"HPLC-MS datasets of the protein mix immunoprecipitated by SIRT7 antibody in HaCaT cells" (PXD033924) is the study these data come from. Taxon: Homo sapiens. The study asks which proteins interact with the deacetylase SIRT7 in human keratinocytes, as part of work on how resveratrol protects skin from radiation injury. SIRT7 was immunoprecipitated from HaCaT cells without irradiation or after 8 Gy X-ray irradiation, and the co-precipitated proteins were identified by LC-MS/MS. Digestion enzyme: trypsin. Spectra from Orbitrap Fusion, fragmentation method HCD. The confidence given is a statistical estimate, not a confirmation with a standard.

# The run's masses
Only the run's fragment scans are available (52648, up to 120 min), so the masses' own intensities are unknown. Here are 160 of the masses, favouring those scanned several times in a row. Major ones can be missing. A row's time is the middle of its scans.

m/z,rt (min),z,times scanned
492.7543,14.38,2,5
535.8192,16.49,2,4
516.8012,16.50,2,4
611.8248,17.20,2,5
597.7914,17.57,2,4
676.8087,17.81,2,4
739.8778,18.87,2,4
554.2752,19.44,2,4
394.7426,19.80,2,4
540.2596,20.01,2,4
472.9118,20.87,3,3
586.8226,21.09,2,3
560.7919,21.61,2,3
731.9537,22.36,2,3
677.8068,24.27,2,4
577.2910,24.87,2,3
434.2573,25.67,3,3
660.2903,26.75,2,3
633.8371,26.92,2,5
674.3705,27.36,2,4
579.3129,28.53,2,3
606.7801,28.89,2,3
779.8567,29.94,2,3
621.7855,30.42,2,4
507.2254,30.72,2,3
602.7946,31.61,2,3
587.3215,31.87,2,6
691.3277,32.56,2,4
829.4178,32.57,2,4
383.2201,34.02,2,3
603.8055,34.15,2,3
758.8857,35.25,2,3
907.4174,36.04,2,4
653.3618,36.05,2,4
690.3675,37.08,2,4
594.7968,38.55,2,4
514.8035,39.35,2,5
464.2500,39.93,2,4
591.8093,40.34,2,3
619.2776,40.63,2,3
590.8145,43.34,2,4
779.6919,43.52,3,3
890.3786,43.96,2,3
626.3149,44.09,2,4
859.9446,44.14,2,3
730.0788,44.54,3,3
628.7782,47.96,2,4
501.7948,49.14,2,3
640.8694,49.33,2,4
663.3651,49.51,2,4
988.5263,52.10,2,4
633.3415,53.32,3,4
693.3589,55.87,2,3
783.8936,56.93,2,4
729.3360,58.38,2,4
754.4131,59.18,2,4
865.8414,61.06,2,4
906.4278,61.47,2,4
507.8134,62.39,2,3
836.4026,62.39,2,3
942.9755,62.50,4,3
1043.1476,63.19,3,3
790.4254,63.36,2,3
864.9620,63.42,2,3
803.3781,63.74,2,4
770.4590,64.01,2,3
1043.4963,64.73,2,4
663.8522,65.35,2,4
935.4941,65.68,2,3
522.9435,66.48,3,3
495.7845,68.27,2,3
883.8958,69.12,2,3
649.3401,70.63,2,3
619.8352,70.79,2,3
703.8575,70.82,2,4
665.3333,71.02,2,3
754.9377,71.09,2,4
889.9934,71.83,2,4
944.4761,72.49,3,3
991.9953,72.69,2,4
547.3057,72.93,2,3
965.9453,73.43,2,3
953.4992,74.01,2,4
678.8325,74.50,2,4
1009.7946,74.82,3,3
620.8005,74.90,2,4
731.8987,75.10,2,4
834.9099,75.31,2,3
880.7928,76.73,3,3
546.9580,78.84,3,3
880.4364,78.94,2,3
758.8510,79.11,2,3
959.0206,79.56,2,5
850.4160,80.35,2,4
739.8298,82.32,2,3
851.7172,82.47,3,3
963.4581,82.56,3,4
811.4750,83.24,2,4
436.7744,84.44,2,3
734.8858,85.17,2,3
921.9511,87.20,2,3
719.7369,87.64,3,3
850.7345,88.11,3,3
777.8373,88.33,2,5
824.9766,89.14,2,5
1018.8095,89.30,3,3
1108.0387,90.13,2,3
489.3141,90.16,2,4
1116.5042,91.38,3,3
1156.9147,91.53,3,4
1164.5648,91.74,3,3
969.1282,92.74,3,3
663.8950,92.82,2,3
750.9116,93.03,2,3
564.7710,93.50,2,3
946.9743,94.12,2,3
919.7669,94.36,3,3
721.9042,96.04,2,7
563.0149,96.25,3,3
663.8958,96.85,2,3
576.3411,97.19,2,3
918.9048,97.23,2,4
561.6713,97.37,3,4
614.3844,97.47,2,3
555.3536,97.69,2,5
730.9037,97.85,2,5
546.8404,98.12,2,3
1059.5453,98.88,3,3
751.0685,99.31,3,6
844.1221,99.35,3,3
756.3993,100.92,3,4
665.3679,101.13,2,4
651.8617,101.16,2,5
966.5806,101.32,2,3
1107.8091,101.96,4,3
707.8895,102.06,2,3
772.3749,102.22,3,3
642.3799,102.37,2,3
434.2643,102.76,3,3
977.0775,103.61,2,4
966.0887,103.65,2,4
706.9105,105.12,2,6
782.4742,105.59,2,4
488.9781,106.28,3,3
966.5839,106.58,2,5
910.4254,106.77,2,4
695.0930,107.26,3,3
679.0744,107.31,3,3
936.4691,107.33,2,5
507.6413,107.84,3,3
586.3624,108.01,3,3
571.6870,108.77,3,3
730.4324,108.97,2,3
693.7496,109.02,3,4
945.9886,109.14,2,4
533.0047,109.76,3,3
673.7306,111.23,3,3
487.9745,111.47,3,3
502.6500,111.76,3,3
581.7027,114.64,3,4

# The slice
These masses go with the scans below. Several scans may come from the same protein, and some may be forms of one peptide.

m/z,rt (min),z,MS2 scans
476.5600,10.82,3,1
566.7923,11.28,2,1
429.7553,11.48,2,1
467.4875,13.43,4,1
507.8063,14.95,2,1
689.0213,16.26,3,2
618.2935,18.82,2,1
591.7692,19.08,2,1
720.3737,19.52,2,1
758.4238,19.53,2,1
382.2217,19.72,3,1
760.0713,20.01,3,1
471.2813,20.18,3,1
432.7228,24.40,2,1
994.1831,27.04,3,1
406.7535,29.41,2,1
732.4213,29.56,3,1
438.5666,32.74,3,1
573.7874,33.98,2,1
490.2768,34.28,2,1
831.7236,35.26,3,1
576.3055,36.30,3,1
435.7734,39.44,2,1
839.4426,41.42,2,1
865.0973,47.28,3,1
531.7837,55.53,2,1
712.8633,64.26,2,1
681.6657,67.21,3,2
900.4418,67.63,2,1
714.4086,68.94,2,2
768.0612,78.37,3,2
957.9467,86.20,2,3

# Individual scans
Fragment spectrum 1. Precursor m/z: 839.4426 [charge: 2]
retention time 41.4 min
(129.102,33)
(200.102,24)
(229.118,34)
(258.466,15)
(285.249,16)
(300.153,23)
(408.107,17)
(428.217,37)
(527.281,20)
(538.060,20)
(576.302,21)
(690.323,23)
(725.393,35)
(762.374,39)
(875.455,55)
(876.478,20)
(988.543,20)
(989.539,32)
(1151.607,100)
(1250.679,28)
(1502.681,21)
Best match: VEAQVYILSKEEGGR
Certainty: almost certain
From: Elongation factor Tu, mitochondrial (TUFM, P49411)
What each peak is:
y10 1151.607
y8 875.455
y7 762.374
b4 428.217
y13²⁺ 725.393
b2 229.118
y11 1250.679
int AQ 200.102
b3 300.153
y10²⁺ 576.302
y9 988.543
b5 527.281

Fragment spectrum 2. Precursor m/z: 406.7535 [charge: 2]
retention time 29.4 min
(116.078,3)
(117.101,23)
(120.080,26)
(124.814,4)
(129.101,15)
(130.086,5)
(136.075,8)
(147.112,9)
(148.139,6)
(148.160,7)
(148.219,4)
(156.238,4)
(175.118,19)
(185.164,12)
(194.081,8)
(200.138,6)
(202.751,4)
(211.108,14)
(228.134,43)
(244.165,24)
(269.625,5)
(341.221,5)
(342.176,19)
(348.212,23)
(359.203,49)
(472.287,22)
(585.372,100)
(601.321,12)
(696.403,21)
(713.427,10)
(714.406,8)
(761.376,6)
Best match: VQLLPSR
Certainty: almost certain
From: Nuclear envelope pore membrane protein POM 121 (POM121, Q96HA1) (or a close relative)
What each peak is:
y5 585.372
y3 359.203
b2 228.134
y6-H2O²⁺ 348.212
y4 472.287
y6-NH3 696.403
y1 175.118
y3-NH3 342.176
b2-NH3 211.108
y6 713.427
a2 200.138
b3 341.221

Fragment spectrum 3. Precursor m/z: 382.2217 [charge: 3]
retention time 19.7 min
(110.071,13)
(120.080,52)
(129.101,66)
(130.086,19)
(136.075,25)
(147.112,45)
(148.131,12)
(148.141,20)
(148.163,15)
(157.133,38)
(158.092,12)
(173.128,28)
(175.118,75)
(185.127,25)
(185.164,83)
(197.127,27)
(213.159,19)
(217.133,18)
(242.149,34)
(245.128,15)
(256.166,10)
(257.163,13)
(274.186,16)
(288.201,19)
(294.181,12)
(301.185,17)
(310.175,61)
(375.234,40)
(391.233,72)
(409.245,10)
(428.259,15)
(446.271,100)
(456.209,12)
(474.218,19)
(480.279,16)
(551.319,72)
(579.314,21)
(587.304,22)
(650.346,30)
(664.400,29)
Best match: unassigned

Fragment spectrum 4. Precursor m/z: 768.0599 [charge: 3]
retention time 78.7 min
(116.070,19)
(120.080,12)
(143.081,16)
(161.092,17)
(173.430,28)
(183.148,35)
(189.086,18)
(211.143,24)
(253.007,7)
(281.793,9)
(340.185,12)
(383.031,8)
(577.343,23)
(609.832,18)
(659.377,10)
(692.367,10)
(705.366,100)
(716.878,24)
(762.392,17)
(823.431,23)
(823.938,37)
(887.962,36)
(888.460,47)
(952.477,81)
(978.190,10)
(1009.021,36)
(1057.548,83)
Best match: STPLEENVVDREQIDFLAAR
Certainty: highly likely
From: Mitotic interactor and substrate of PLK1 (MISP, Q8IVT2)
What each peak is:
y18³⁺ 705.366
y18²⁺ 1057.548
y16²⁺ 952.477
y15²⁺ isotope 888.460
y14²⁺ isotope 823.938
y15²⁺ 887.962
y17²⁺ 1009.021
int PL-CO 183.148
int PL 211.143
y12²⁺ 716.878
y5 577.343
y14²⁺ 823.431
b2 189.086
y10²⁺ 609.832
a2 161.092
precursor-NH3³⁺ 762.392
int AA 143.081
Imm-F 120.080
int PLE 340.185
y6 692.367

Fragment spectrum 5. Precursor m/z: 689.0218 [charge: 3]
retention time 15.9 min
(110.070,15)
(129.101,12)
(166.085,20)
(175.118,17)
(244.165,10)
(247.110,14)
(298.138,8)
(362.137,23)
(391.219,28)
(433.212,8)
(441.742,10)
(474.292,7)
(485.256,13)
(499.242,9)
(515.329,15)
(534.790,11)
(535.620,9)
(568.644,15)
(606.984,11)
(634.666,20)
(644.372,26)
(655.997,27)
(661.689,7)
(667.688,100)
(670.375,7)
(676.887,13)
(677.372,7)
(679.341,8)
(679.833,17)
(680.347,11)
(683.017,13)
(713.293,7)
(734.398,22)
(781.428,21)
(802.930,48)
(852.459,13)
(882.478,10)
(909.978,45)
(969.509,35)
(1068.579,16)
Best match: VM(ox)DVHDGKVVSTHEQVLR
Certainty: almost certain
From: Keratin, type I cytoskeletal 14 (KRT14, P02533) (or a close relative)
What each peak is:
precursor-CH4SO³⁺ 667.688
y14²⁺ 802.930
y16²⁺ 909.978
y8 969.509
y6²⁺ 391.219
y17³⁺ 655.997
y5 644.372
b3 362.137
y13²⁺ 734.398
y6 781.428
y1 175.118
y9 1068.579
y15³⁺ 568.644
y4 515.329
Imm-H 110.070
b2 247.110
y8²⁺ 485.256
y12²⁺ 676.887
precursor-H2O³⁺ 683.017
y15²⁺ 852.459
y9²⁺ 534.790
y16³⁺ 606.984
y7 882.478
y7²⁺ 441.742
b9²⁺ 499.242
b3-CH4SO 298.138
b6 713.293

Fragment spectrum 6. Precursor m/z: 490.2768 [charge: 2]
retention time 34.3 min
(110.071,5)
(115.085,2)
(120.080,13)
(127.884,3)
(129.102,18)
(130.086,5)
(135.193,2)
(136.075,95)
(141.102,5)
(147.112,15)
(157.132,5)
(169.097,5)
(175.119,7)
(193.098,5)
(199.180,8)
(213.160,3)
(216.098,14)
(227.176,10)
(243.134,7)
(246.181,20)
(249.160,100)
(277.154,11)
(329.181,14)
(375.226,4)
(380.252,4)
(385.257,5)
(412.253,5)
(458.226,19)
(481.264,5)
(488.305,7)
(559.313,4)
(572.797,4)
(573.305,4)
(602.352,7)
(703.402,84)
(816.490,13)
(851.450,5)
Best match: YITNLEVK
Certainty: highly likely
From: Testis-specific Y-encoded-like protein 1 (TSPYL1, Q9H0U9) (or a close relative)
What each peak is:
a2 249.160
Imm-Y 136.075
y6 703.402
y2 246.181
int TNLE 458.226
y1-H2O 129.102
y1 147.112
int TN 216.098
int ITN 329.181
y7 816.490
b2 277.154
y4 488.305
y5 602.352
int LE 243.134
y1-NH3 130.086
precursor-H2O²⁺ 481.264
y3 375.226

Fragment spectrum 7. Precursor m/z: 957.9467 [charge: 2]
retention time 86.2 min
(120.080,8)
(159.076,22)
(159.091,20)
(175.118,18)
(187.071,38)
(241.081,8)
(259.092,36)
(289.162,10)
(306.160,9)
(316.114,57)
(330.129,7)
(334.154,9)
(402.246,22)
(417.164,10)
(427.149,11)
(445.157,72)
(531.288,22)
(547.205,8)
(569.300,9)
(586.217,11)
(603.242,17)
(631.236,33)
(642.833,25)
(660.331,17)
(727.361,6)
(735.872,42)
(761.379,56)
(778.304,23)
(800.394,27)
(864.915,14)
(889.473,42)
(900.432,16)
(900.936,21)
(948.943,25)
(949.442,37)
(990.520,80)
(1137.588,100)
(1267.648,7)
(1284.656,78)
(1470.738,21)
Best match: DAEEWFFTKTEELNR
Certainty: almost certain
From: Keratin, type I cytoskeletal 14 (KRT14, P02533) (or a close relative)
What each peak is:
y9 1137.588
y8 990.520
y10 1284.656
b4 445.157
b3 316.114
y6 761.379
y7 889.473
y11²⁺ 735.872
b2 187.071
precursor-NH3²⁺ 949.442
int EE 259.092
b5 631.236
y12²⁺ 800.394
precursor-H2O²⁺ 948.943
y10²⁺ 642.833
b6 778.304
y3 402.246
a2 159.076
y4 531.288
y11 1470.738
y14²⁺ isotope 900.936
Imm-W 159.091
y1 175.118
a5 603.242
y5 660.331
y14²⁺ 900.432
y13²⁺ 864.915
b4-H2O 427.149
a4 417.164
y2 289.162
int WF-CO 306.160
y9²⁺ 569.300
int WF 334.154
Imm-F 120.080
int EE-H2O 241.081
int AEE 330.129
y11-NH3²⁺ 727.361

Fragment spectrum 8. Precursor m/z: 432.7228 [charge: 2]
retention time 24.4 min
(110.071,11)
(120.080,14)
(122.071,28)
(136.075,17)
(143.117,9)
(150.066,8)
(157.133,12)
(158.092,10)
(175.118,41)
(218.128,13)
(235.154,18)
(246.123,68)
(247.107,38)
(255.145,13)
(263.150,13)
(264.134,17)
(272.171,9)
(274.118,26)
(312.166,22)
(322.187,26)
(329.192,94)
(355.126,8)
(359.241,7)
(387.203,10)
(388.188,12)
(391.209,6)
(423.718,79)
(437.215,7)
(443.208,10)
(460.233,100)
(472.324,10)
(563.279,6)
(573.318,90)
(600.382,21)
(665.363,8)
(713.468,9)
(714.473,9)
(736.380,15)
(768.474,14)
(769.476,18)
Best match: QYLMGPR
Certainty: almost certain
From: Collagen alpha-1(XVII) chain (COL17A1, Q9UMD9)
What each peak is:
y4 460.233
y3 329.192
y5 573.318
precursor-H2O²⁺ 423.718
y1 175.118
b2-H2O 274.118
y3-NH3 312.166
Imm-Y 136.075
a2 264.134
y6 736.380
y2-NH3 255.145
b3-NH3 388.188
y4-NH3 443.208
y1-NH3 158.092
b3-H2O 387.203
y2 272.171

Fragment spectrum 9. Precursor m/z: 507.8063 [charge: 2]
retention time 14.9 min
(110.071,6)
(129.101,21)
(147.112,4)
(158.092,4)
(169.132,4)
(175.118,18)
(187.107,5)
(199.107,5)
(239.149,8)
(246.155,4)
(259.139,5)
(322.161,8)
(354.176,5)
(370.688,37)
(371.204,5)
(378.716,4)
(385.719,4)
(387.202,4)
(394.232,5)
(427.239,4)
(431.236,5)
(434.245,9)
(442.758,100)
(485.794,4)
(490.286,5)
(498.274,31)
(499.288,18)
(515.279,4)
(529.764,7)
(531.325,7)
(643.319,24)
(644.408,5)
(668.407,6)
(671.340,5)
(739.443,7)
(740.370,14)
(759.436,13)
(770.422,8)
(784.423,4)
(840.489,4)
Best match: VRDIAIATR
Certainty: almost certain
From: ATPase family AAA domain-containing protein 3A (ATAD3A, Q9NVI7) (or a close relative)
What each peak is:
y1 175.118
precursor-NH3²⁺ 499.288
y7 759.436
b2-NH3 239.149
b7 739.443
y5 531.325
b6 668.407
y6 644.408
b3 371.204
b3-NH3 354.176
y2-NH3 259.139
y1-NH3 158.092
b8 840.489

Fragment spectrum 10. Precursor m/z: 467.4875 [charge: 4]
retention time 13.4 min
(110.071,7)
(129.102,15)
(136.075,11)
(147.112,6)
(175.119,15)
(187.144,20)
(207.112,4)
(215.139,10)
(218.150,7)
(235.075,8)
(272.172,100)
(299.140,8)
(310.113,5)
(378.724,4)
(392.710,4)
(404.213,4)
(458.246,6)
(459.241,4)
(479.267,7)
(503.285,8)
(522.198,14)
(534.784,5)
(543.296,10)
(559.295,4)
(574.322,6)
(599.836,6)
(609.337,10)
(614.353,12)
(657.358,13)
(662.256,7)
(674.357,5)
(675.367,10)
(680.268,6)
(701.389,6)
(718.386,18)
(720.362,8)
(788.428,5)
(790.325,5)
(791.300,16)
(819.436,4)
Best match: KSSTVATLQGTPDHGDPR
Certainty: highly likely
From: Mitotic interactor and substrate of PLK1 (MISP, Q8IVT2)
What each peak is:
y2 272.172
y1 175.119
int PDHGD 522.198
b7-H2O 657.358
b7 675.367
b5 503.285
Imm-H 110.071
b6 574.322
int DHG 310.113
b4 404.213

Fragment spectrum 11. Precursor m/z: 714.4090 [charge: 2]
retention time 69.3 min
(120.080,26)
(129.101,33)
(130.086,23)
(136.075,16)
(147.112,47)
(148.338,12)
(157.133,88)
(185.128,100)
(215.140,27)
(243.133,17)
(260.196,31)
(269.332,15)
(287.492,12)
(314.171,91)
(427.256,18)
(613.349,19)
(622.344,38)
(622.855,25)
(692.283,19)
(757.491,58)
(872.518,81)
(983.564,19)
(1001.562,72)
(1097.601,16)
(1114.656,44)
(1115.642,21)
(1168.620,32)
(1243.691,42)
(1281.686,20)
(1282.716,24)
Best match: LAEIMNRKEPVK
Certainty: highly likely
From: Rho-associated protein kinase 2 (ROCK2, O75116)
What each peak is:
b2 185.128
b3 314.171
a2 157.133
y8 1001.562
y1 147.112
y9 1114.656
y10 1243.691
y10²⁺ 622.344
y1-H2O 129.101
int EI-CO 215.140
y1-NH3 130.086
b11 1281.686
y8-H2O 983.564
y10-H2O²⁺ 613.349
b4 427.256
int EI 243.133
y9-NH3 1097.601

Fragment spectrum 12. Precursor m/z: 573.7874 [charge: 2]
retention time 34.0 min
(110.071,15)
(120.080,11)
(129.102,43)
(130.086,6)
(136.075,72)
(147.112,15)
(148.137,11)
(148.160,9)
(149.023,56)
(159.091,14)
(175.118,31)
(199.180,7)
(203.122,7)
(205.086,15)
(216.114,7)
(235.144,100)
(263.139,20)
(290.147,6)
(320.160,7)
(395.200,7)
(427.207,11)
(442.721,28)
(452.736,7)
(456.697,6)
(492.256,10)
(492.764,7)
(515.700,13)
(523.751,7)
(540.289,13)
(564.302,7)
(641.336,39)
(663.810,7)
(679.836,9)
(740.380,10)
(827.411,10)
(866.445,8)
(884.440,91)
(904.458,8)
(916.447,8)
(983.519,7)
Best match: YVGWTLHDR
Certainty: almost certain
From: Cohesin subunit SA-1 (STAG1, Q8WVM7)
What each peak is:
a2 235.144
y7 884.440
Imm-Y 136.075
y5 641.336
y1 175.118
y7²⁺ 442.721
b2 263.139
Imm-H 110.071
Imm-W 159.091
y4 540.289
y3 427.207
y6 827.411
y8²⁺ 492.256
b3 320.160
y2 290.147

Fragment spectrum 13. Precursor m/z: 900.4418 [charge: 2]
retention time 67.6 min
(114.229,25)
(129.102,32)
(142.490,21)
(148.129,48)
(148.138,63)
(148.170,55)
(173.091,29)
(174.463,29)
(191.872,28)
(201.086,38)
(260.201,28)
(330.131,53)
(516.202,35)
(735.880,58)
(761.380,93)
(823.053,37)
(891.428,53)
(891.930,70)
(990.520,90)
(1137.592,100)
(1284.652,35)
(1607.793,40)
Against scan 7, the neutral mass is about 115.01 Da lighter. Shared peaks include that scan's y6, y8, y9, y10 and y11²⁺.
Best match: AEEWFFTKTEELNR
Certainty: highly likely
From: Keratin, type I cytoskeletal 14 (KRT14, P02533) (or a close relative)
What each peak is:
y9 1137.592
y6 761.380
y8 990.520
precursor-NH3²⁺ 891.930
y11²⁺ 735.880
precursor-H2O²⁺ 891.428
b3 330.131
b2 201.086
y10 1284.652
b4 516.202
a2 173.091

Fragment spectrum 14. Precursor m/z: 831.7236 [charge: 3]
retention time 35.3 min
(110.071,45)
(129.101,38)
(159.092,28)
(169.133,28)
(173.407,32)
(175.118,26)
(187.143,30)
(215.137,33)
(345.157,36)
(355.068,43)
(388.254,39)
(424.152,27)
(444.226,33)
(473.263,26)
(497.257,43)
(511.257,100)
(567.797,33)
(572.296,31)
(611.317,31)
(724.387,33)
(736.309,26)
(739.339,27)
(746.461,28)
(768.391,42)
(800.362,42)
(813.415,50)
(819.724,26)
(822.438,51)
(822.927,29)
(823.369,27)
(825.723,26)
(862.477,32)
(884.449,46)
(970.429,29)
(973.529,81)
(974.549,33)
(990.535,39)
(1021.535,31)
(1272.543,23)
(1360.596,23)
Best match: RLLEGEDAHLSSSQFSS(fo)GSQSSR
Certainty: less likely
Close rivals: RLLEGEDAHLSSSQFSSGS(fo)QSSR (less likely); RLLEGEDAHLSSSQFSSGSQS(fo)SR (less likely); RLLEGEDAHLSSSQFSSGSQSS(fo)R (less likely)
The site of the modification is ambiguous.
From: Keratin, type I cytoskeletal 14 (KRT14, P02533) (or a close relative), if the peptide is right
What each peak is under the best match:
b9²⁺ 511.257
b7 813.415
b8 884.449
Imm-H 110.071
b10²⁺ 567.797
b11²⁺ 611.317
y9 970.429
y8 823.369
precursor-H2O³⁺ 825.723
y7 736.309
y1 175.118
y12 1272.543

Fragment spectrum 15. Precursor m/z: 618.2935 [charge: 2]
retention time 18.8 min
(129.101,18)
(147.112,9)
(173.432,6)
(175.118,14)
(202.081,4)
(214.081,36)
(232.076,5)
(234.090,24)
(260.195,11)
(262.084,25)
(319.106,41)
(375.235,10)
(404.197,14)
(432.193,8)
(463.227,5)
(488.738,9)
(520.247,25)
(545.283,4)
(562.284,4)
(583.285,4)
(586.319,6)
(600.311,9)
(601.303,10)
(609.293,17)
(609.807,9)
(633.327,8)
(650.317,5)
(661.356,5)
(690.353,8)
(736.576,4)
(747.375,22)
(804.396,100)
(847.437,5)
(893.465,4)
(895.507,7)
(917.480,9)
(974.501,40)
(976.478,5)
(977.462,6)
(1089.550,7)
Best match: SC[+71.0371]GIGGGIGGGSSR
Certainty: highly likely
From: Keratin, type I cytoskeletal 14 (KRT14, P02533) (or a close relative)
What each peak is:
y10 804.396
b3 319.106
y12 974.501
y6 520.247
b2 262.084
a2 234.090
y9 747.375
precursor-H2O²⁺ 609.293
y1 175.118
a4 404.197
y11 917.480
b4 432.193
y7 633.327
y8 690.353
int C[+71.0371]G 232.076
y5 463.227
int GGS 202.081

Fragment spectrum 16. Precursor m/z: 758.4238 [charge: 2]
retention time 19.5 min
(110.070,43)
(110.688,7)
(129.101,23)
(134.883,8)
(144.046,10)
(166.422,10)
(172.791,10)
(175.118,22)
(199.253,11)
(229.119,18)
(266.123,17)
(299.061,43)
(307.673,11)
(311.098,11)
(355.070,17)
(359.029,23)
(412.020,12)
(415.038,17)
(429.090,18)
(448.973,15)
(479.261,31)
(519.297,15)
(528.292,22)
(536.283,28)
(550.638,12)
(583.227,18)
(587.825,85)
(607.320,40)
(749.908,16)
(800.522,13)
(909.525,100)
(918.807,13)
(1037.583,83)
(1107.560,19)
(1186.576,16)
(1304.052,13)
Best match: DLIHGAPVGKPAANR
Certainty: almost certain
From: Structural maintenance of chromosomes protein 1A (SMC1A, Q14683)
What each peak is:
y9 909.525
y12²⁺ 587.825
y11 1037.583
Imm-H 110.070
b6 607.320
b4 479.261
b5 536.283
y5 528.292
y1 175.118
b2 229.119
int HGA 266.123
precursor-NH3²⁺ 749.908
y11²⁺ 519.297

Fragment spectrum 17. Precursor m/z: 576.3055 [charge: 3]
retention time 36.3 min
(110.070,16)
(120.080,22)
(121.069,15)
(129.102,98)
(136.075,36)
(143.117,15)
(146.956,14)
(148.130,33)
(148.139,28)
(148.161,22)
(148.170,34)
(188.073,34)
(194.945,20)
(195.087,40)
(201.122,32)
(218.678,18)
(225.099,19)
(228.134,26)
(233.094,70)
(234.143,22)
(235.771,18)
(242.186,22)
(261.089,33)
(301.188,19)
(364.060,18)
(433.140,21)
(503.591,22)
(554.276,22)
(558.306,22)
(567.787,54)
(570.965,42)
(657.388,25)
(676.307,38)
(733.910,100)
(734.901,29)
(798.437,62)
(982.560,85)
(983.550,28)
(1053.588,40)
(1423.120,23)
Best match: MEGDLKAPEVDIKGPK
Certainty: highly likely
From: Neuroblast differentiation-associated protein AHNAK (AHNAK, Q09666)
What each peak is:
y14²⁺ 733.910
y1-H2O 129.102
y9 982.560
a2 233.094
y15²⁺ 798.437
y10 1053.588
b2 261.089
y6 657.388
b4 433.140
y3 301.188

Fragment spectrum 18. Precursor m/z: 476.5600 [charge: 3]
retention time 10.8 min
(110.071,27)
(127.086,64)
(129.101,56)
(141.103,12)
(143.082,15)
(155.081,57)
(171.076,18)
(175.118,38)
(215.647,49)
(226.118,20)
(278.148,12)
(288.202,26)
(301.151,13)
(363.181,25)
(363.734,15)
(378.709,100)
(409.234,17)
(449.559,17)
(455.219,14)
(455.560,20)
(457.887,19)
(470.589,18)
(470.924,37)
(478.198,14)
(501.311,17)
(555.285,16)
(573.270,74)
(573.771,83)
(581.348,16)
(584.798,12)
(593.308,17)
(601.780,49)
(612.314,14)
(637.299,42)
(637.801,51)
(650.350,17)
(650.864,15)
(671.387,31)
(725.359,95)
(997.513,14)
Best match: GPAGP(ox)P(ox)GHP(ox)GP(ox)P(ox)GPR
Certainty: less likely
Close rivals: GPAGP(ox)P(ox)GHP(ox)GPP(ox)GP(ox)R (less likely)
The site of the modification is ambiguous.
From: Collagen alpha-1(XVII) chain (COL17A1, Q9UMD9), if the peptide is right
What each peak is under the best match:
y7 725.359
y11²⁺ isotope 573.771
y11²⁺ 573.270
a2 127.086
b2 155.081
y13²⁺ isotope 637.801
y12²⁺ 601.780
y13²⁺ 637.299
y1 175.118
Imm-H 110.071
y7²⁺ 363.181
b3 226.118
int GP(ox) 171.076
y5 555.285
int GP(ox)-CO 143.082
y6 612.314
y5²⁺ 278.148

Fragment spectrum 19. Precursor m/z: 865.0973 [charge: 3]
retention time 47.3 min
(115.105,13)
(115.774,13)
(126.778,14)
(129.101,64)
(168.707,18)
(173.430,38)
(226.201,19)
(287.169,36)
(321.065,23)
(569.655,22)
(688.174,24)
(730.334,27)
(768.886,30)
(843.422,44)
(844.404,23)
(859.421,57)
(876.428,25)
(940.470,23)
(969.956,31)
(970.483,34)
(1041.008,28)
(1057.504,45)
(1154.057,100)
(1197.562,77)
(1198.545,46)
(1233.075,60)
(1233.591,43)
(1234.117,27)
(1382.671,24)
Best match: KASPEAASTPRDPIDVDLPEEAER
Certainty: highly likely
From: Protein PML (PML, P29590)
What each peak is:
y21²⁺ 1154.057
y22²⁺ 1197.562
y23²⁺ 1233.075
precursor-NH3³⁺ 859.421
y9 1057.504
b9 843.422
b3 287.169
y17²⁺ 969.956
b15²⁺ 768.886
y19²⁺ 1041.008
y6 730.334
y12 1382.671
b10 940.470

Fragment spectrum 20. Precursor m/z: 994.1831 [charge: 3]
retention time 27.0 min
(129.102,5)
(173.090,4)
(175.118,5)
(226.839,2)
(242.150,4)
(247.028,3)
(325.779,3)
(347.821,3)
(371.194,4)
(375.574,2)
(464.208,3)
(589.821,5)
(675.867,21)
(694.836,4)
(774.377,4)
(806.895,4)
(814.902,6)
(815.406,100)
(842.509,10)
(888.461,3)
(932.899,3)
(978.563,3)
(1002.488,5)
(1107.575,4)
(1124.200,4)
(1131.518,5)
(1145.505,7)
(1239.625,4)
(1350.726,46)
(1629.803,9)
Best match: FPKLMVPRFSFPAPSSEDDVFIPTVR with an M+1 precursor
Certainty: about even
From: Protein AHNAK2 (AHNAK2, Q8IVF2), if the peptide is right
What each peak is:
y15²⁺ 815.406
b11 1350.726
b11²⁺ 675.867
y15 1629.803
y1 175.118
y15-NH3²⁺ 806.895

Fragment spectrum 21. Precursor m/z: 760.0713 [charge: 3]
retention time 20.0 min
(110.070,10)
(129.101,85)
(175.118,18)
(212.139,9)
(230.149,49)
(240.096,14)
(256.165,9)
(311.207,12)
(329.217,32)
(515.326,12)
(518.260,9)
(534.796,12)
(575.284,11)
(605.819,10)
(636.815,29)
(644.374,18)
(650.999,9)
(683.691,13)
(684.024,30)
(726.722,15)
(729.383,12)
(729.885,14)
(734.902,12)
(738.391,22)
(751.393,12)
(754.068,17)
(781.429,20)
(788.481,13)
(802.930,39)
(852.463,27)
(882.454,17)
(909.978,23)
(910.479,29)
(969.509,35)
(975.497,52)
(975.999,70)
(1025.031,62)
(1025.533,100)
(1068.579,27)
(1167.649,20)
Against scan 5, the neutral mass is about 213.15 Da heavier. The peaks in common include that scan's y5, y6, y8, y9, y9²⁺, y14²⁺, y15²⁺ and y16²⁺. Shifted by that mass, divided by the ion's charge: scan 5's b3 to 575.284 (b5 here), b9²⁺ to 605.819 (b11²⁺ here).
Best match: TKVMDVHDGKVVSTHEQVLR
Certainty: almost certain
From: Keratin, type I cytoskeletal 14 (KRT14, P02533) (or a close relative)
What each peak is:
y18²⁺ isotope 1025.533
y17²⁺ isotope 975.999
y18²⁺ 1025.031
y17²⁺ 975.497
b2 230.149
y14²⁺ 802.930
y8 969.509
b3 329.217
y18³⁺ isotope 684.024
y16²⁺ isotope 910.479
y15²⁺ 852.463
y9 1068.579
y16²⁺ 909.978
y6 781.429
y10 1167.649
y1 175.118
y5 644.374
b16²⁺ 882.454
precursor-H2O³⁺ 754.068
y18³⁺ 683.691
y9²⁺ 534.796
b3-H2O 311.207
y4 515.326
b5 575.284
Imm-H 110.070
b11²⁺ 605.819
b2-H2O 212.139

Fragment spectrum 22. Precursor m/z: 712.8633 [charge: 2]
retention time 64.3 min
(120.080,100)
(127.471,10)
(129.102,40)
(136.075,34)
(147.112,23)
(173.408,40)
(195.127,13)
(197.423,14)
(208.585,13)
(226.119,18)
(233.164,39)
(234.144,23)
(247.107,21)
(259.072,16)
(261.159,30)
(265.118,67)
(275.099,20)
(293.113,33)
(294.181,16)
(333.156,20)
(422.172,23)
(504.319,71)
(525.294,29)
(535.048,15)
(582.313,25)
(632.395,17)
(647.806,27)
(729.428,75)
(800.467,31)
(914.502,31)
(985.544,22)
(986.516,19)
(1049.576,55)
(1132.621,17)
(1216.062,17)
Best match: EYFANAPQPIFK
Certainty: almost certain
From: RNA helicase aquarius (AQR, O60306)
What each peak is:
Imm-F 120.080
y6 729.428
y4 504.319
a2 265.118
y1-H2O 129.102
int IF-CO 233.164
Imm-Y 136.075
b2 293.113
y8 914.502
y7 800.467
int IF 261.159
y1 147.112
b3-H2O 422.172
y9 985.544
int FAN 333.156
b2-H2O 275.099
int PQ 226.119
y10 1132.621
y2 294.181

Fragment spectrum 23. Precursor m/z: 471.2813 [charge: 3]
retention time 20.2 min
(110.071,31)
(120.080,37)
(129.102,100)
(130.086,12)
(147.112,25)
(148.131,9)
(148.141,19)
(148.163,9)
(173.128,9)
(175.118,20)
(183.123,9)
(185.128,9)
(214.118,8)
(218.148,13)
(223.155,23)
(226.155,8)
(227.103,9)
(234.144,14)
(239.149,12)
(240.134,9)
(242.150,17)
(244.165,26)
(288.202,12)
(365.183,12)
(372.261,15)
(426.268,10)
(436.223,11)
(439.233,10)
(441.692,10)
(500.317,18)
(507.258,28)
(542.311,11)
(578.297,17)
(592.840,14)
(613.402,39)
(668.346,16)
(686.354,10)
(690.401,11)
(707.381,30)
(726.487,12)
Best match: VKTPEMIIQKPK
Certainty: almost certain
From: Neuroblast differentiation-associated protein AHNAK (AHNAK, Q09666)
What each peak is:
y1-H2O 129.102
y5 613.402
y2 244.165
y1 147.112
y4 500.317
y4-NH3²⁺ 242.150
b6-H2O 668.346
y3 372.261
y10²⁺ 592.840
y1-NH3 130.086
y6 726.487
y9²⁺ 542.311
b4 426.268
b6 686.354
y2-H2O 226.155

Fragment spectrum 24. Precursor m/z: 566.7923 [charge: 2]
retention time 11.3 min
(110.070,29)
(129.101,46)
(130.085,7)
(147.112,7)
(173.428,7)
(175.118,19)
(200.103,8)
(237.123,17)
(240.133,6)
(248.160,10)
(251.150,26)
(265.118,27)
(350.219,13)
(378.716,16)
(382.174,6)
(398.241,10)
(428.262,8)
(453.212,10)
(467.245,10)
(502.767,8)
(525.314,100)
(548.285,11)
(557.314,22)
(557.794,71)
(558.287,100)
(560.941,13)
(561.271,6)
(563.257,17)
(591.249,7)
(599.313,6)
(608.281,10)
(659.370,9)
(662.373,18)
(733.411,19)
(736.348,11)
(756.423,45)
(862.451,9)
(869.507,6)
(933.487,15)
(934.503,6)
Best match: QAAEAHPPVGR
Certainty: highly likely
From: Cohesin subunit SA-1 (STAG1, Q8WVM7)
What each peak is:
y5 525.314
precursor-NH3²⁺ 558.287
precursor-H2O²⁺ 557.794
Imm-H 110.070
y1 175.118
y7 733.411
y6 662.373
y9 933.487
y9²⁺ 467.245
b5-H2O 453.212
b6 608.281
y8 862.451
y10²⁺ 502.767
b2 200.103
y4 428.262
b6-NH3 591.249
b4-H2O 382.174

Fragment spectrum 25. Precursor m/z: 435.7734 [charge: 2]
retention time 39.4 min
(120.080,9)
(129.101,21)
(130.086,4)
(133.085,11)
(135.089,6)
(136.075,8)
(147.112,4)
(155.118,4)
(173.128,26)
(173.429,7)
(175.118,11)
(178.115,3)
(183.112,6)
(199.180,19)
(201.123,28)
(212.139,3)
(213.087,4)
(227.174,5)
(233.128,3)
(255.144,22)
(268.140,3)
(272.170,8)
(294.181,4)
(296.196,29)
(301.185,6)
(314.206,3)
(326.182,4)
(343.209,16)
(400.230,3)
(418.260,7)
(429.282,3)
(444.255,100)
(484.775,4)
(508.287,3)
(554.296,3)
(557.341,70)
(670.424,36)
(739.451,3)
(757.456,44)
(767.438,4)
Best match: LSLITAPR
Certainty: almost certain
From: Mitotic interactor and substrate of PLK1 (MISP, Q8IVT2)
What each peak is:
y4 444.255
y5 557.341
y7 757.456
y6 670.424
b3-H2O 296.196
b2 201.123
a2 173.128
y2-NH3 255.144
int LI-CO 199.180
y3 343.209
y1 175.118
y2 272.170
b2-H2O 183.112
int LI 227.174
y3-NH3 326.182
b3 314.206
y7-H2O 739.451

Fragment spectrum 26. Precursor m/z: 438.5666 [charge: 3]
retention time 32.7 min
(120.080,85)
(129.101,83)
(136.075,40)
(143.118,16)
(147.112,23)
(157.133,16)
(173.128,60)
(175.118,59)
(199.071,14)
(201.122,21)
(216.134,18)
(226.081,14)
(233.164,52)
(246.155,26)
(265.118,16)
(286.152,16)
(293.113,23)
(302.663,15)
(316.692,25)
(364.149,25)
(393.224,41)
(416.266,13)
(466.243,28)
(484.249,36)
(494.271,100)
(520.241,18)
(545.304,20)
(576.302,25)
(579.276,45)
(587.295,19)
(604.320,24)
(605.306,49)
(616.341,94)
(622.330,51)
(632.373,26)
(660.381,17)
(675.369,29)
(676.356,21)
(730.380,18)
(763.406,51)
Best match: SKYEALQTFAR
Certainty: almost certain
From: Transcription factor MafG (MAFG, O15525) (or a close relative)
What each peak is:
y4 494.271
Imm-F 120.080
y1 175.118
y5 622.330
y5-NH3 605.306
b5 579.276
y3 393.224
Imm-Y 136.075
y2 246.155
int YEA 364.149
y5-H2O 604.320
int YE 293.113
b2 216.134
int YE-CO 265.118
y5-H2O²⁺ 302.663

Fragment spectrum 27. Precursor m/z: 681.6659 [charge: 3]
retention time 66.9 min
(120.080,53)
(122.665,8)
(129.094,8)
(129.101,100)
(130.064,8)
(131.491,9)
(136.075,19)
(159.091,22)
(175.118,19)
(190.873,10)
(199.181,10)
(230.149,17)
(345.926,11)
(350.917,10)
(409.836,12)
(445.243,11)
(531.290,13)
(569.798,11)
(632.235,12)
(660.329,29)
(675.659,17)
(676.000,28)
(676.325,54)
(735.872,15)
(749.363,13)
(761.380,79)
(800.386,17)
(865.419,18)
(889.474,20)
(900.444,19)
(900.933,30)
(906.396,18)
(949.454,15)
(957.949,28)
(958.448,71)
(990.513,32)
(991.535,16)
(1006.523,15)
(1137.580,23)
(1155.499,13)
Against scan 7, the neutral mass is about 128.10 Da heavier. Recurring here: scan 7's y5, y6, y7, y8, y9, y11²⁺, y12²⁺ and y14²⁺. Shifted by that mass: that scan's b6 to 906.396 (b7 here).
Best match: KDAEEWFFTKTEELNR
Certainty: almost certain
From: Keratin, type I cytoskeletal 14 (KRT14, P02533) (or a close relative)
What each peak is:
y6 761.380
Imm-F 120.080
y8 990.513
y5 660.329
y15²⁺ 957.949
precursor-NH3³⁺ 676.000
y9 1137.580
Imm-W 159.091
y7 889.474
y14²⁺ 900.444
y1 175.118
b7 906.396
precursor-H2O³⁺ 675.659
int TK 230.149
y12²⁺ 800.386
y11²⁺ 735.872
y4 531.290
y7²⁺ 445.243

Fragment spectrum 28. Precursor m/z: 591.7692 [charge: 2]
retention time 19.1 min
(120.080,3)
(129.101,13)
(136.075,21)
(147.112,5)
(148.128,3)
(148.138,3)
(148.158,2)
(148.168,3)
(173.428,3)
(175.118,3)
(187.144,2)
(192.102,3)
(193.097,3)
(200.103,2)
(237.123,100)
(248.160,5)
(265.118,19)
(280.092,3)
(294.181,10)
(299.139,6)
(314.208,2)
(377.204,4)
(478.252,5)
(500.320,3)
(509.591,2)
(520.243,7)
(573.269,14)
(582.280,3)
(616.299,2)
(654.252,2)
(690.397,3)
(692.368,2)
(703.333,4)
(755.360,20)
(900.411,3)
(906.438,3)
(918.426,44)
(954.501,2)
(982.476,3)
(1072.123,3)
Best match: TYYYNTETK
Certainty: almost certain
From: Pre-mRNA-processing factor 40 homolog A (PRPF40A, O75400)
What each peak is:
a2 237.123
y7 918.426
Imm-Y 136.075
y6 755.360
b2 265.118
y1-H2O 129.101
y2 248.160
y1 147.112
y4 478.252
y3 377.204
y7-H2O 900.411

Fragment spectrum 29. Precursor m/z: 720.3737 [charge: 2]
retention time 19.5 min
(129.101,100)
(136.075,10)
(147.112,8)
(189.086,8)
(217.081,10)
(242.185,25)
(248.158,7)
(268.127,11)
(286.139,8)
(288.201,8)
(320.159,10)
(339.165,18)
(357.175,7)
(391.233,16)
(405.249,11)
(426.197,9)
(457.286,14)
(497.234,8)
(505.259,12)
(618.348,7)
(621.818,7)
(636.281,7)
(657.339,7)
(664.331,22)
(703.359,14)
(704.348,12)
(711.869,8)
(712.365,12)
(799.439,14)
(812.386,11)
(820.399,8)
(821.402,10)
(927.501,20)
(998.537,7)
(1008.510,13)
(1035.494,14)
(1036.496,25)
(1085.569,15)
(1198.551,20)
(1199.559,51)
Best match: LKYSQSDLEQTK
Certainty: almost certain
From: Structural maintenance of chromosomes protein 1A (SMC1A, Q14683)
What each peak is:
y1-H2O 129.101
b2 242.185
y10 1198.551
y9 1035.494
y4 505.259
b3 405.249
Imm-Y 136.075
y7 820.399
y1 147.112
y2 248.158
y5 618.348

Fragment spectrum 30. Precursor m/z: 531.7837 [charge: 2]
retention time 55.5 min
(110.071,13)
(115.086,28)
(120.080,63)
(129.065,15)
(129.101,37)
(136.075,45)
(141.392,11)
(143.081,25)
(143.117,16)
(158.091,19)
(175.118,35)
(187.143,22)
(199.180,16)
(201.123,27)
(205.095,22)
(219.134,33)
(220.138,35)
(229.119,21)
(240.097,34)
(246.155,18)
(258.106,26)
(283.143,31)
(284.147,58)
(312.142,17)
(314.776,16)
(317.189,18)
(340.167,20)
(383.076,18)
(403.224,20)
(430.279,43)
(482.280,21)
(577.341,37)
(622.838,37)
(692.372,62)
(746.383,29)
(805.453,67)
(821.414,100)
Best match: EQIDFLAAR
Certainty: almost certain
From: Mitotic interactor and substrate of PLK1 (MISP, Q8IVT2)
What each peak is:
y7 805.453
Imm-F 120.080
y6 692.372
y4 430.279
y5 577.341
y1 175.118
b2-H2O 240.097
b6 746.383
int AA-CO 115.086
int ID-CO 201.123
b2 258.106
int AA 143.081
int ID 229.119
y7²⁺ 403.224
y1-NH3 158.091
y2 246.155
y3 317.189

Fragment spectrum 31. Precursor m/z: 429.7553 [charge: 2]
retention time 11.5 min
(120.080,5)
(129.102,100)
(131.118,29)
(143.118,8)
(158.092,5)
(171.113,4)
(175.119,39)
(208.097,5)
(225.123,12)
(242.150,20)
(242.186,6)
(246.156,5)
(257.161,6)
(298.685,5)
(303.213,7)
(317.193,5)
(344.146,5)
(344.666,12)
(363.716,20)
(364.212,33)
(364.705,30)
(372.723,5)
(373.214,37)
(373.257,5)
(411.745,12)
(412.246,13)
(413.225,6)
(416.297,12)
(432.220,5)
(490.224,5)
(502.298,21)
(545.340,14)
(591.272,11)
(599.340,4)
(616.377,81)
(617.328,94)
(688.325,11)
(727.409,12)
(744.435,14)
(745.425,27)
Best match: LKDEVVR
Certainty: almost certain
From: Structural maintenance of chromosomes protein 1A (SMC1A, Q14683)
What each peak is:
y5 617.328
y1 175.119
y6²⁺ 373.214
y6-H2O²⁺ 364.212
y6-NH3²⁺ 364.705
y6 745.425
y4 502.298
y6-H2O 727.409
b2 242.186
y2-NH3 257.161
y1-NH3 158.092
y3 373.257
int DEV 344.146

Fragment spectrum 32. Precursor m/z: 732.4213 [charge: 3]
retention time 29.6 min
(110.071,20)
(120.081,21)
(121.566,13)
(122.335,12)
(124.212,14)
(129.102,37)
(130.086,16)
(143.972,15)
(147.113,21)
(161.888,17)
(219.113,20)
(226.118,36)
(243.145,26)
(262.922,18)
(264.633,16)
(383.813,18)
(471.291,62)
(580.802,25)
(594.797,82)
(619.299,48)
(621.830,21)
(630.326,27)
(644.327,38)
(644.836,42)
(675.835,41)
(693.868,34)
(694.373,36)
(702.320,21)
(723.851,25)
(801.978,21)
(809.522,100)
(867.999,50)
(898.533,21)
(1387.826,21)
Best match: AFNKPHLAN(deam)GHVVPIKPQVK
Certainty: more likely than not
From: Mitotic interactor and substrate of PLK1 (MISP, Q8IVT2), if the peptide is right
What each peak is:
y7 809.522
b11²⁺ 594.797
y4 471.291
y16²⁺ 867.999
b12²⁺ 644.327
y1-H2O 129.102
b13²⁺ isotope 694.373
int PQ 226.118
b13²⁺ 693.868
int NK 243.145
Imm-F 120.081
y1 147.113
y13 1387.826
b2 219.113
Imm-H 110.071
y1-NH3 130.086

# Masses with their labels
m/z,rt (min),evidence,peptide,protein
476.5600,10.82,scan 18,GPAGP(ox)P(ox)GHP(ox)GP(ox)P(ox)GPR (only a guess),"COL17A1, if the peptide is right"
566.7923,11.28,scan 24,QAAEAHPPVGR,STAG1
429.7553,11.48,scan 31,LKDEVVR,SMC1A
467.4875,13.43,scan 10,KSSTVATLQGTPDHGDPR,MISP
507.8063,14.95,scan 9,VRDIAIATR,ATAD3A (or a close relative)
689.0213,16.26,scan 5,VM(ox)DVHDGKVVSTHEQVLR,KRT14 (or a close relative)
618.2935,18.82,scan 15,SC[+71.0371]GIGGGIGGGSSR,KRT14 (or a close relative)
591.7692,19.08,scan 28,TYYYNTETK,PRPF40A
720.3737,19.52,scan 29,LKYSQSDLEQTK,SMC1A
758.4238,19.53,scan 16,DLIHGAPVGKPAANR,SMC1A
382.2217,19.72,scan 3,unlabelled,-
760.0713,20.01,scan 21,TKVMDVHDGKVVSTHEQVLR,KRT14 (or a close relative)
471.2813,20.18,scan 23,VKTPEMIIQKPK,AHNAK
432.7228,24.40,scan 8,QYLMGPR,COL17A1
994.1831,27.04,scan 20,FPKLMVPRFSFPAPSSEDDVFIPTVR with an M+1 precursor (uncertain),"AHNAK2, if the peptide is right"
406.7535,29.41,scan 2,VQLLPSR,POM121 (or a close relative)
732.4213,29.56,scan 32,AFNKPHLAN(deam)GHVVPIKPQVK (uncertain),"MISP, if the peptide is right"
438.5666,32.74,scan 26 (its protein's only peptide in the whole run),SKYEALQTFAR,MAFG (or a close relative) (rests on one peptide)
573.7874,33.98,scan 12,YVGWTLHDR,STAG1
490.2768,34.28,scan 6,YITNLEVK,TSPYL1 (or a close relative)
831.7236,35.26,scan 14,RLLEGEDAHLSSSQFSS(fo)GSQSSR (only a guess),"KRT14 (or a close relative), if the peptide is right"
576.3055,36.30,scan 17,MEGDLKAPEVDIKGPK,AHNAK
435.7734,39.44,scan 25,LSLITAPR,MISP
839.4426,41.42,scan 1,VEAQVYILSKEEGGR,TUFM
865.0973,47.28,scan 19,KASPEAASTPRDPIDVDLPEEAER,PML
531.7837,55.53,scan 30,EQIDFLAAR,MISP
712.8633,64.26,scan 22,EYFANAPQPIFK,AQR
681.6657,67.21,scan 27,KDAEEWFFTKTEELNR,KRT14 (or a close relative)
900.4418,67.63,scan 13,AEEWFFTKTEELNR,KRT14 (or a close relative)
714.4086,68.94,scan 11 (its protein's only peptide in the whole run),LAEIMNRKEPVK,ROCK2 (rests on one peptide)
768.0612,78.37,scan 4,STPLEENVVDREQIDFLAAR,MISP
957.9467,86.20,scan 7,DAEEWFFTKTEELNR,KRT14 (or a close relative)

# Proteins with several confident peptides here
- Scans 4, 10, 25 and 30: 4 peptides of Mitotic interactor and substrate of PLK1 (MISP, Q8IVT2). These scans cover residues 154-171, 178-197 and 334-341 of its 679 residues. Scan 32 may belong here too.
- Scans 5, 7, 13, 15, 21 and 27: 6 peptides of Keratin, type I cytoskeletal 14 (KRT14, P02533). These scans cover residues 17-30, 300-315 and 450-469 of its 472 residues. 1 of the peptides could also come from a close relative. Scan 14 may belong here too.
- Scans 12 and 24: 2 peptides of Cohesin subunit SA-1 (STAG1, Q8WVM7). These scans cover residues 334-342 and 535-545 of its 1258 residues.
- Scans 16, 29 and 31: 3 peptides of Structural maintenance of chromosomes protein 1A (SMC1A, Q14683). These scans cover residues 63-77, 212-218 and 712-723 of its 1233 residues.
- Scans 17 and 23: 2 peptides of Neuroblast differentiation-associated protein AHNAK (AHNAK, Q09666). These scans cover residues 488-499 and 4026-4041 of its 5890 residues.